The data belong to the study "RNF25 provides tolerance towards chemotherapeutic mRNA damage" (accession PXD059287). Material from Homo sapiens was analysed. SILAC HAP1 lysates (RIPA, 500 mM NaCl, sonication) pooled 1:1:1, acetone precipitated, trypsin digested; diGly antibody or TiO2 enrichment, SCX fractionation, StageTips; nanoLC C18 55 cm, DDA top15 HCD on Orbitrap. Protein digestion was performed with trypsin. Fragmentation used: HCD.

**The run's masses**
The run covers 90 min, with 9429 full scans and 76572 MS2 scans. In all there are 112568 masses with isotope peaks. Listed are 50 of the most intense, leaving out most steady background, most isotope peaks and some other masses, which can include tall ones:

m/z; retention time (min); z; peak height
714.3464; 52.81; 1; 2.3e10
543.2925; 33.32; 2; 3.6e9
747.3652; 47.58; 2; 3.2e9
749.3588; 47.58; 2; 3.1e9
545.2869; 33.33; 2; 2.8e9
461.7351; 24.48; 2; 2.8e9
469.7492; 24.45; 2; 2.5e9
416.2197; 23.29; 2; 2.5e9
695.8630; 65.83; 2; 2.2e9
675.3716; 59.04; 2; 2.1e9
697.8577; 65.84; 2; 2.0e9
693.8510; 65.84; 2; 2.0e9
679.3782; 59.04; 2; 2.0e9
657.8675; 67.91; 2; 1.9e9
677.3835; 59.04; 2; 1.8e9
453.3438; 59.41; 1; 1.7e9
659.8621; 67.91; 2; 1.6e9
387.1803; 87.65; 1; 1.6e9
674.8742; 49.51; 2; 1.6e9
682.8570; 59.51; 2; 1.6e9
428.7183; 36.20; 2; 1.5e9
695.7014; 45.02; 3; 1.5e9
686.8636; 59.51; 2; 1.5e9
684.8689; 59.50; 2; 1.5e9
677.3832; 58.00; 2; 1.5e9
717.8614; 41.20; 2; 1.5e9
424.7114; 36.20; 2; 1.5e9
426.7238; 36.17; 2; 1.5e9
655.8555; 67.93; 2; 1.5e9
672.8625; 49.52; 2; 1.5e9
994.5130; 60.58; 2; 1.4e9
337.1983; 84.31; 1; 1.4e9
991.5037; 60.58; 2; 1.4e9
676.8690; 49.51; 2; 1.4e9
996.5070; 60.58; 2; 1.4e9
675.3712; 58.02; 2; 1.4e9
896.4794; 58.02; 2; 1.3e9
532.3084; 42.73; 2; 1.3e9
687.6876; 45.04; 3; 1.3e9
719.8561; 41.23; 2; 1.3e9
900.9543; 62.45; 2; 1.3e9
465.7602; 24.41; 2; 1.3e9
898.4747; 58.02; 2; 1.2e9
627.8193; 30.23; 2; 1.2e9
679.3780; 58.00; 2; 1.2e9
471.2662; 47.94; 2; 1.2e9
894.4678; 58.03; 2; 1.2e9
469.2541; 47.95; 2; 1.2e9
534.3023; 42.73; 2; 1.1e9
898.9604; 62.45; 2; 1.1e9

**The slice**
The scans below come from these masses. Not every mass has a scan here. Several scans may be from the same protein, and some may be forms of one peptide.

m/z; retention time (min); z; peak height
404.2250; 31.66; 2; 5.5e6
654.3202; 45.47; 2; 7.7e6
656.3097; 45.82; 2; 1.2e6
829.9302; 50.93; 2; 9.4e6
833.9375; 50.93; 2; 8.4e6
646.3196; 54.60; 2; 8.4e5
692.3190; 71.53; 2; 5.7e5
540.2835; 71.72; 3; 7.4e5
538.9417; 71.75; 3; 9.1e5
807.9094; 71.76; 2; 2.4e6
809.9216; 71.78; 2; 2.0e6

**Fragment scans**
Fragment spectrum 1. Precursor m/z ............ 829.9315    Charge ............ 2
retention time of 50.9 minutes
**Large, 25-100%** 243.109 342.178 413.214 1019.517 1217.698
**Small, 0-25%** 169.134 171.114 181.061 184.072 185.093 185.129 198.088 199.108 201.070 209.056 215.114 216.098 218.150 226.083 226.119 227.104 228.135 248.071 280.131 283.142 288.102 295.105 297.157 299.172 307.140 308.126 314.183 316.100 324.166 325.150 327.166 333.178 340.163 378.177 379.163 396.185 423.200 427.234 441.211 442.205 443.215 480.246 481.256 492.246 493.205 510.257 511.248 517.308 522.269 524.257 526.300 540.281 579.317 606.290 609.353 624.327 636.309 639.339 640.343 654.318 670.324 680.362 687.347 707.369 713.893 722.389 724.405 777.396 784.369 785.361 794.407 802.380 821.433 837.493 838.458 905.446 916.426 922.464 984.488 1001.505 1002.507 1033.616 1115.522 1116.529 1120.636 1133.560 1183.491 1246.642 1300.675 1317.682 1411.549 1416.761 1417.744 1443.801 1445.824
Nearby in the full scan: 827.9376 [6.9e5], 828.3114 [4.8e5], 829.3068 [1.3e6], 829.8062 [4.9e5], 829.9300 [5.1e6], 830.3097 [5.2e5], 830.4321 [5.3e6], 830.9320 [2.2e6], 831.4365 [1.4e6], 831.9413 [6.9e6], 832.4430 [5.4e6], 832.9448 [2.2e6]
Top hit: NQVALNPQNTVFDAK (very strong, 99%)
Protein: Heat shock 70 kDa protein 1A (HSPA1A, P0DMV8)
What each peak is: 171.114 = internal VA, 185.129 = internal AL, 198.088 = internal NT-H2O, 215.114 = a_2, 216.098 = internal NT, 218.150 = y_2, 226.083 = b_2-NH3, 226.119 = internal PQ, 228.135 = internal QV, 243.109 = b_2, 299.172 = internal QVA, 314.183 = a_3, 324.166 = b_3-H2O, 325.150 = b_3-NH3, 333.178 = y_3, 340.163 = internal NPQ, 342.178 = b_3, 396.185 = b_4-NH3, 413.214 = b_4, 441.211 = internal PQNT, 480.246 = y_4, 510.257 = y_9++, 526.300 = b_5, 540.281 = internal PQNTV, 579.317 = y_5, 640.343 = b_6, 680.362 = y_6, 687.347 = internal PQNTVF, 794.407 = y_7, 905.446 = y_8-NH3, 922.464 = y_8, 1001.505 = y_9-H2O, 1019.517 = y_9, 1116.529 = y_10-NH3, 1133.560 = y_10, 1246.642 = y_11, 1317.682 = y_12, 1416.761 = y_13

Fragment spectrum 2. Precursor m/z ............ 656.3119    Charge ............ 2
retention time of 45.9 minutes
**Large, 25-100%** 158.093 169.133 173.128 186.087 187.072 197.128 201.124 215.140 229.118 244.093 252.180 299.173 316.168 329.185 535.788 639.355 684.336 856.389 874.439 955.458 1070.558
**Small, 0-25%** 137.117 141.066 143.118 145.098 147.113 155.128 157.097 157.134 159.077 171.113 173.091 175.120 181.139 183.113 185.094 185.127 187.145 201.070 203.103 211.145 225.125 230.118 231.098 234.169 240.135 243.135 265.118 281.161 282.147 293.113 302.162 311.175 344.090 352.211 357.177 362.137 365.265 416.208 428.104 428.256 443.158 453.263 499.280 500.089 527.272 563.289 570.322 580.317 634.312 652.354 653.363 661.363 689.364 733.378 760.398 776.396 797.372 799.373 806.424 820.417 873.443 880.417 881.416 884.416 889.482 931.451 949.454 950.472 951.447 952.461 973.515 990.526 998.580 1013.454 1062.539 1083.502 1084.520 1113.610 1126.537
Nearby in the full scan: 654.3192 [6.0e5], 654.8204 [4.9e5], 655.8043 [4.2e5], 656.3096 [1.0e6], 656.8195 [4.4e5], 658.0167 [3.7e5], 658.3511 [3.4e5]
Top hit: NALESYAFNM[Oxidation]K[Label:13C(6)15N(2)] (strong, 90%)
Protein: Heat shock 70 kDa protein 1A (HSPA1A, P0DMV8) (or a close relative)
What each peak is: 137.117 = y_1-H2O, 155.128 = y_1, 158.093 = a_2, 186.087 = b_2, 281.161 = b_3-H2O, 282.147 = b_3-NH3, 299.173 = b_3, 302.162 = y_2, 352.211 = y_3-CH4SO, 416.208 = y_3, 499.280 = y_4-CH4SO, 634.312 = y_5, 733.378 = y_6-CH4SO, 797.372 = y_6, 820.417 = y_7-CH4SO, 884.416 = y_7, 949.454 = y_8-CH4SO, 1013.454 = y_8, 1062.539 = y_9-CH4SO, 1126.537 = y_9

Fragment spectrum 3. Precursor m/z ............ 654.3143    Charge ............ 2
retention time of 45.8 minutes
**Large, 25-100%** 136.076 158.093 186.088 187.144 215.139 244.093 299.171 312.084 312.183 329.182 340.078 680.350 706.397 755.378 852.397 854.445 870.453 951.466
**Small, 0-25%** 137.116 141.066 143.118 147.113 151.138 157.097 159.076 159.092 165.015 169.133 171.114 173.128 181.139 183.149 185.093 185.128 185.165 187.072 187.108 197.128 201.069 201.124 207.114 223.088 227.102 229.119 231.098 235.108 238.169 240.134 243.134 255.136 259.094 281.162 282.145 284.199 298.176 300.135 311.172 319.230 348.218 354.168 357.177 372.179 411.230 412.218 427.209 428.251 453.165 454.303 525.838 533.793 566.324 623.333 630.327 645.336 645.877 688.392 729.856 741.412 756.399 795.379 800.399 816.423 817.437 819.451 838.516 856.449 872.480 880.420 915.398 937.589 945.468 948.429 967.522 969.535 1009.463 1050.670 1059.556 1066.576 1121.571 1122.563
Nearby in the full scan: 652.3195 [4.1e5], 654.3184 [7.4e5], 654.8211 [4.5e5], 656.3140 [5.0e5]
Compared with scan 2, the neutral mass is about 4.00 Da lighter. The peaks in common include that scan's b_2 and b_3. Moved by the same mass: scan 2's y_1 to 151.138, y_2 to 298.176, y_3 to 412.218, y_5 to 630.327, y_7 to 880.420.
Top hit: NALESYAFNM[Oxidation]K[Label:2H(4)] (moderate, 75%)
Protein: Heat shock 70 kDa protein 1A (HSPA1A, P0DMV8) (or a close relative), if the peptide is right
What each peak is: 136.076 = imm. Y, 151.138 = y_1, 158.093 = a_2, 186.088 = b_2, 281.162 = b_3-H2O, 282.145 = b_3-NH3, 298.176 = y_2, 299.171 = b_3, 348.218 = y_3-CH4SO, 412.218 = y_3, 566.324 = y_5-CH4SO, 630.327 = y_5, 816.423 = y_7-CH4SO, 880.420 = y_7, 945.468 = y_8-CH4SO, 1009.463 = y_8

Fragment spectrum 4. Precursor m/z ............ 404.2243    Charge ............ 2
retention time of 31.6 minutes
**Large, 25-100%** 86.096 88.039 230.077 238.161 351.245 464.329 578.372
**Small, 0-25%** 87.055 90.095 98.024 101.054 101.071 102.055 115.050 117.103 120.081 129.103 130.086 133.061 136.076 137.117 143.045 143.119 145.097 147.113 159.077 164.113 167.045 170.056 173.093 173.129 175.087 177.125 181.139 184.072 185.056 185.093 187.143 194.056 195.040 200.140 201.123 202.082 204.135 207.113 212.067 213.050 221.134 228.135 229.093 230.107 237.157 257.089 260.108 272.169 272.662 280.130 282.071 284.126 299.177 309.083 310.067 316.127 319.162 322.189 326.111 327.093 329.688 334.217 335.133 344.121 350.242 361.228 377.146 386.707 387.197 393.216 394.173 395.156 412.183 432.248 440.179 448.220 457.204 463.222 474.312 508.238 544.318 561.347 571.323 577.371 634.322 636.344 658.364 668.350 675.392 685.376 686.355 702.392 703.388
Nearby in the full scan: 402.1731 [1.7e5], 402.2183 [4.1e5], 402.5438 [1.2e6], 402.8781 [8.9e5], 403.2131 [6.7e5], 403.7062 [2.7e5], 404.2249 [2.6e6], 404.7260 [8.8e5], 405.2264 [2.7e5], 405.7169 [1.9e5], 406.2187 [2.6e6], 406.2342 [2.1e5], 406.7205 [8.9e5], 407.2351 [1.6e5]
Top hit: DNNLLGR[Label:13C(6)] (very strong, 99%)
Protein: Heat shock 70 kDa protein 1A (HSPA1A, P0DMV8) (or a close relative)
What each peak is: 86.096 = imm. L/I, 87.055 = imm. N, 88.039 = a_1, 164.113 = y_1-NH3, 181.139 = y_1, 200.140 = internal NL-CO, 202.082 = a_2, 212.067 = b_2-H2O, 213.050 = b_2-NH3, 221.134 = y_2-NH3, 228.135 = internal NL, 229.093 = internal NN, 230.077 = b_2, 238.161 = y_2, 316.127 = a_3, 326.111 = b_3-H2O, 327.093 = b_3-NH3, 334.217 = y_3-NH3, 344.121 = b_3, 351.245 = y_3, 440.179 = b_4-NH3, 457.204 = b_4, 464.329 = y_4, 561.347 = y_5-NH3, 578.372 = y_5, 675.392 = y_6-NH3

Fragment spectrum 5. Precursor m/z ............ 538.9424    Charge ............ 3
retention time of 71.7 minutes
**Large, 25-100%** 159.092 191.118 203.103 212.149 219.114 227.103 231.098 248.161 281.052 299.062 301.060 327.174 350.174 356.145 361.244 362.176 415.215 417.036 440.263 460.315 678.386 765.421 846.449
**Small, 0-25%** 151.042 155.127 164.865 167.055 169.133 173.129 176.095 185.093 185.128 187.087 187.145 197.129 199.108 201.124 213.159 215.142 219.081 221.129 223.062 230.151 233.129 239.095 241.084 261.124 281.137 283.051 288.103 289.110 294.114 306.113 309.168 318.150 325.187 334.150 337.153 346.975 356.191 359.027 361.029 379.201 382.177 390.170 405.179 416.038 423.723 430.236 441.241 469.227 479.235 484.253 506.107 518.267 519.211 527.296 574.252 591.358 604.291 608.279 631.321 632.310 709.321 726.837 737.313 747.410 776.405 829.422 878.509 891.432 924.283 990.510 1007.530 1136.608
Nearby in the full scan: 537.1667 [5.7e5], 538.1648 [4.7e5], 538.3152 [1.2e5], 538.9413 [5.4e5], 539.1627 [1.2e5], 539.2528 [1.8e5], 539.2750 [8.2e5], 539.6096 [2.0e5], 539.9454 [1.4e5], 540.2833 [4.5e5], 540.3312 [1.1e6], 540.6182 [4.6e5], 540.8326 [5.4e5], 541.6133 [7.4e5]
Top hit: AFYPEEISSMVLTK (very strong, 99%)
Protein: Heat shock 70 kDa protein 1A (HSPA1A, P0DMV8) (or a close relative)
What each peak is: 191.118 = a_2, 219.114 = b_2, 230.151 = y_2-H2O, 248.161 = y_2, 288.103 = internal SSM-H2O, 306.113 = internal SSM, 318.150 = internal SMV, 356.145 = internal PEE, 361.244 = y_3, 382.177 = b_3, 390.170 = internal YPE, 405.179 = internal SSMV, 460.315 = y_4, 479.235 = b_4, 519.211 = internal YPEE, 591.358 = y_5, 608.279 = b_5, 678.386 = y_6, 709.321 = a_6, 737.313 = b_6, 747.410 = y_7-H2O, 765.421 = y_7, 878.509 = y_8, 990.510 = y_9-NH3, 1007.530 = y_9, 1136.608 = y_10

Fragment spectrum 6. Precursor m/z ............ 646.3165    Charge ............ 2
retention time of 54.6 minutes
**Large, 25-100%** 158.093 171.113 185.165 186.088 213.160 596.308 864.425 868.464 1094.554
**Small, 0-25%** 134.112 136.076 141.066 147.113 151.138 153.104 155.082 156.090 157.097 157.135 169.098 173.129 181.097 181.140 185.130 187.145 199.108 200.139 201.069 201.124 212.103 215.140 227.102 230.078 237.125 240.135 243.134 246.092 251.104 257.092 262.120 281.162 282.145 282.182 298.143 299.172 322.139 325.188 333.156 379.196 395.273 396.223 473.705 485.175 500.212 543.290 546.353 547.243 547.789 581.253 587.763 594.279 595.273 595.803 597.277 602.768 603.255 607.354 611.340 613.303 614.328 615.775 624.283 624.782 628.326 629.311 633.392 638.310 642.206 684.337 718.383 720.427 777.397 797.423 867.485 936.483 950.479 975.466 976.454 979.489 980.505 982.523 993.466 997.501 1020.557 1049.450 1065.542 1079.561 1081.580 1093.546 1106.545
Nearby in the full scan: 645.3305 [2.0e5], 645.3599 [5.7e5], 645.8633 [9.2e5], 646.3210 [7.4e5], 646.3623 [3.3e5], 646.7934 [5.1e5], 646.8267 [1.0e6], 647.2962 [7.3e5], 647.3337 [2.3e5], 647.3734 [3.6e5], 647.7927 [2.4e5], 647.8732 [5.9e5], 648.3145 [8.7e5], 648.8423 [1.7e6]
Against scan 2, the neutral mass is about 19.99 Da lighter. The peaks in common include scan 2's b_2 and b_3. Moved by the same mass: that scan's y_3 to 396.223, y_5 to 614.328, y_6 to 777.397, y_7 to 864.425, y_8 to 993.466.
Top hit: NALESYAFNMK[Label:2H(4)] (very strong, 99%)
Protein: Heat shock 70 kDa protein 1A (HSPA1A, P0DMV8) (or a close relative)
What each peak is: 134.112 = y_1-NH3, 136.076 = imm. Y, 151.138 = y_1, 158.093 = a_2, 186.088 = b_2, 281.162 = b_3-H2O, 282.145 = b_3-NH3, 282.182 = y_2, 299.172 = b_3, 322.139 = internal SYA, 333.156 = internal AFN, 379.196 = y_3-NH3, 396.223 = y_3, 543.290 = y_4, 614.328 = y_5, 777.397 = y_6, 864.425 = y_7, 975.466 = y_8-H2O, 993.466 = y_8, 1106.545 = y_9

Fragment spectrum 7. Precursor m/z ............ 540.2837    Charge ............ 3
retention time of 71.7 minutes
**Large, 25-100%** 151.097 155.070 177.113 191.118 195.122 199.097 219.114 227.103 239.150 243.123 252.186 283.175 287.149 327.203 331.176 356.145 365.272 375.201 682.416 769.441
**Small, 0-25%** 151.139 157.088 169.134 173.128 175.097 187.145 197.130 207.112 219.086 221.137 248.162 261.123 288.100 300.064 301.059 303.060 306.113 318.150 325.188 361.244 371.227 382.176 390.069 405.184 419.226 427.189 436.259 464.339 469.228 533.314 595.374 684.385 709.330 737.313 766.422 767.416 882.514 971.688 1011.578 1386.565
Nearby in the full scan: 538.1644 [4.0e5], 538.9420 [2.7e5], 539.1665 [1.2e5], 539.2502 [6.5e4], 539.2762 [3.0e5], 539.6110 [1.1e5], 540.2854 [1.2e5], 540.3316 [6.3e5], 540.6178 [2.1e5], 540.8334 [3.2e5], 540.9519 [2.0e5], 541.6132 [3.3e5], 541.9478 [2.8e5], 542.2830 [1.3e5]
Compared with scan 5, the neutral mass is about 4.02 Da heavier. Recurring here: that scan's b_2, b_3 and b_6. Shifted by that mass: that scan's y_2 to 252.186, y_3 to 365.272, y_4 to 464.339, y_5 to 595.374, y_6 to 682.416.
Top hit: AFYPEEISSMVLTK[Label:2H(4)] (very strong, 99%)
Protein: Heat shock 70 kDa protein 1A (HSPA1A, P0DMV8) (or a close relative)
What each peak is: 151.139 = y_1, 191.118 = a_2, 219.114 = b_2, 252.186 = y_2, 288.100 = internal SSM-H2O, 306.113 = internal SSM, 318.150 = internal SMV, 356.145 = internal PEE, 365.272 = y_3, 382.176 = b_3, 405.184 = internal SSMV, 464.339 = y_4, 469.228 = internal PEEI, 595.374 = y_5, 682.416 = y_6, 737.313 = b_6, 769.441 = y_7, 882.514 = y_8, 1011.578 = y_9

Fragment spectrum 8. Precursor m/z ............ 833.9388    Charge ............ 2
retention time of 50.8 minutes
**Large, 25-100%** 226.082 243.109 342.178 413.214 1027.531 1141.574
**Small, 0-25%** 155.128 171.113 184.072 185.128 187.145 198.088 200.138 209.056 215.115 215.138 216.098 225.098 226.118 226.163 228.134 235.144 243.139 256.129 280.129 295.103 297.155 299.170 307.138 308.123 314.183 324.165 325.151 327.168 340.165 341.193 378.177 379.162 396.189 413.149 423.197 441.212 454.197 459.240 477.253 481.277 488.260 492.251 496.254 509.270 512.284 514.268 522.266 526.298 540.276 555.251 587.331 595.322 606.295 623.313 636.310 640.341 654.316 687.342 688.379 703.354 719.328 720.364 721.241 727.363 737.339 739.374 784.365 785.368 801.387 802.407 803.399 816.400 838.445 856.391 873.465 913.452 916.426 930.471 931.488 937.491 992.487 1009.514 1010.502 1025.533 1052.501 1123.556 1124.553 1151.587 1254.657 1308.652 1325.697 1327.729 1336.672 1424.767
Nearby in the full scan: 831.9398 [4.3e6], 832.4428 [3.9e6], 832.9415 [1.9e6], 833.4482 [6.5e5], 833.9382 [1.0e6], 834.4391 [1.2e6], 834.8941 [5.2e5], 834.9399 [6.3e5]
Relative to scan 1, this peptide measures about 8.01 Da heavier. Shared peaks include that scan's b_2, b_3, b_4, b_5 and b_6. Shifted by that mass: that scan's y_2 to 226.163, y_3 to 341.193, y_4 to 488.260, y_5 to 587.331, y_6 to 688.379.
Top hit: NQVALNPQNTVFDAK[Label:13C(6)15N(2)] (very strong, 99%)
Protein: Heat shock 70 kDa protein 1A (HSPA1A, P0DMV8)
What each peak is: 155.128 = y_1, 171.113 = internal VA, 185.128 = internal AL, 198.088 = internal NT-H2O, 200.138 = internal QV-CO, 215.115 = a_2, 216.098 = internal NT, 225.098 = b_2-H2O, 226.082 = b_2-NH3, 226.118 = internal PQ, 226.163 = y_2, 228.134 = internal QV, 243.109 = b_2, 299.170 = internal QVA, 314.183 = a_3, 324.165 = b_3-H2O, 325.151 = b_3-NH3, 340.165 = internal NPQ, 341.193 = y_3, 342.178 = b_3, 396.189 = b_4-NH3, 413.214 = b_4, 441.212 = internal PQNT, 488.260 = y_4, 509.270 = b_5-NH3, 514.268 = y_9++, 526.298 = b_5, 540.276 = internal PQNTV, 587.331 = y_5, 623.313 = b_6-NH3, 640.341 = b_6, 688.379 = y_6, 720.364 = b_7-NH3, 913.452 = y_8-NH3, 930.471 = y_8, 1009.514 = y_9-H2O, 1010.502 = y_9-NH3, 1027.531 = y_9, 1123.556 = y_10-H2O, 1124.553 = y_10-NH3, 1141.574 = y_10, 1254.657 = y_11, 1308.652 = b_12-H2O, 1325.697 = y_12, 1424.767 = y_13

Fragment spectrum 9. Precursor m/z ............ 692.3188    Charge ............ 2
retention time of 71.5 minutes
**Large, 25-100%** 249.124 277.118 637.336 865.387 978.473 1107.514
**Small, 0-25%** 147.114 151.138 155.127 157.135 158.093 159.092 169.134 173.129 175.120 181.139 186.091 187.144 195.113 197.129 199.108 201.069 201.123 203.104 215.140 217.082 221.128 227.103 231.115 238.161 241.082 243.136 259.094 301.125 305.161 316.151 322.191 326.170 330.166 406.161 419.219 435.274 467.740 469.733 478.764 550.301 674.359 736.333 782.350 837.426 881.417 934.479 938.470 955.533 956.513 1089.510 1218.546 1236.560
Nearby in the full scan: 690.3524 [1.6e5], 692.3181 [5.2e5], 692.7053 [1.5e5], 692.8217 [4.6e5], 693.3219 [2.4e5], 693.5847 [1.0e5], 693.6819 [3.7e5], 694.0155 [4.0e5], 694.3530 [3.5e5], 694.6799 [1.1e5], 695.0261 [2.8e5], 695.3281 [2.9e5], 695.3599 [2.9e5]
Top hit: FEELC[+125.0477]SDLFR (strong, 90%)
Protein: Heat shock 70 kDa protein 1A (HSPA1A, P0DMV8) (or a close relative)
What each peak is: 158.093 = y_1-NH3, 175.120 = y_1, 215.140 = internal EL-CO, 241.082 = internal EE-H2O, 243.136 = internal EL, 249.124 = a_2, 259.094 = internal EE, 277.118 = b_2, 305.161 = y_2-NH3, 316.151 = internal SDL, 322.191 = y_2, 406.161 = b_3, 435.274 = y_3, 550.301 = y_4, 637.336 = y_5, 865.387 = y_6, 978.473 = y_7, 1089.510 = y_8-H2O, 1107.514 = y_8, 1218.546 = y_9-H2O, 1236.560 = y_9

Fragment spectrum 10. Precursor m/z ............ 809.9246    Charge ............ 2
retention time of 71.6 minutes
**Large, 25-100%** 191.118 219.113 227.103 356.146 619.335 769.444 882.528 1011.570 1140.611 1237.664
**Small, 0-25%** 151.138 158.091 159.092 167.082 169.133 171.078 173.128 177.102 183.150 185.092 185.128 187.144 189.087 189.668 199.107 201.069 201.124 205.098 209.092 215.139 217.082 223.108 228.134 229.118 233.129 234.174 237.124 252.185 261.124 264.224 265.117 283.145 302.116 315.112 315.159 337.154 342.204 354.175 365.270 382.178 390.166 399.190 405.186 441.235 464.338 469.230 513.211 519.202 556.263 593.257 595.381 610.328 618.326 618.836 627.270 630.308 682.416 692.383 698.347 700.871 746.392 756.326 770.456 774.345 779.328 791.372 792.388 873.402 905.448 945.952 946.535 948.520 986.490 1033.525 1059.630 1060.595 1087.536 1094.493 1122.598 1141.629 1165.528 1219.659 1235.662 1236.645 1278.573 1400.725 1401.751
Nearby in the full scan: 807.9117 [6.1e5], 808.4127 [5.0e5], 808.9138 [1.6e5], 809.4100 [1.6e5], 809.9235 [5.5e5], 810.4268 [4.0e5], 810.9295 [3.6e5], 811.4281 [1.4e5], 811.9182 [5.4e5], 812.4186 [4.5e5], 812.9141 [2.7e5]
Same neutral mass as scan 7, in a different charge state and at about the same time. The peaks in common include that scan's y_2, y_3, y_4, y_5, y_6, y_7, y_8 and y_9.
Top hit: AFYPEEISSMVLTK[Label:2H(4)] (very strong, 99%)
Protein: Heat shock 70 kDa protein 1A (HSPA1A, P0DMV8) (or a close relative)
What each peak is: 151.138 = y_1, 173.128 = internal IS-CO, 187.144 = internal LT-CO, 191.118 = a_2, 199.107 = internal PE-CO, 201.124 = internal IS, 209.092 = internal PE-H2O, 215.139 = internal LT, 219.113 = b_2, 227.103 = internal PE, 233.129 = internal YP-CO, 234.174 = y_2-H2O, 252.185 = y_2, 261.124 = internal YP, 356.146 = internal PEE, 365.270 = y_3, 382.178 = b_3, 390.166 = internal YPE, 464.338 = y_4, 469.230 = internal PEEI, 556.263 = internal PEEIS, 595.381 = y_5, 610.328 = y_11-H2O++, 619.335 = y_11++, 682.416 = y_6, 700.871 = y_12++, 769.444 = y_7, 882.528 = y_8, 1011.570 = y_9, 1122.598 = y_10-H2O, 1140.611 = y_10, 1219.659 = y_11-H2O, 1237.664 = y_11, 1400.725 = y_12

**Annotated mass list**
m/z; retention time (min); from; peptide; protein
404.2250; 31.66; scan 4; DNNLLGR[Label:13C(6)]; HSPA1A (or a close relative)
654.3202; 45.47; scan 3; NALESYAFNM[Oxidation]K[Label:2H(4)] (uncertain); HSPA1A (or a close relative), if the peptide is right
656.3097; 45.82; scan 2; NALESYAFNM[Oxidation]K[Label:13C(6)15N(2)]; HSPA1A (or a close relative)
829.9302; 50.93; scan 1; NQVALNPQNTVFDAK; HSPA1A
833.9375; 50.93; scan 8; NQVALNPQNTVFDAK[Label:13C(6)15N(2)]; HSPA1A
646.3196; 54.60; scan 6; NALESYAFNMK[Label:2H(4)]; HSPA1A (or a close relative)
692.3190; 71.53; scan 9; FEELC[+125.0477]SDLFR; HSPA1A (or a close relative)
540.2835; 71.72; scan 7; AFYPEEISSMVLTK[Label:2H(4)]; HSPA1A (or a close relative)
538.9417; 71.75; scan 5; AFYPEEISSMVLTK; HSPA1A (or a close relative)
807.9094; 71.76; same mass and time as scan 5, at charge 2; AFYPEEISSMVLTK; HSPA1A (or a close relative)
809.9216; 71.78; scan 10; AFYPEEISSMVLTK[Label:2H(4)]; HSPA1A (or a close relative)

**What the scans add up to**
- Scans 1, 2, 4, 5, 6, 7, 8, 9 and 10: 5 peptides of Heat shock 70 kDa protein 1A (HSPA1A, P0DMV8). These scans cover residues 57-71, 113-126, 302-311, 452-458 and 540-550 of its 641 residues. 4 of the peptides could also come from a close relative. Scan 3 may belong here too.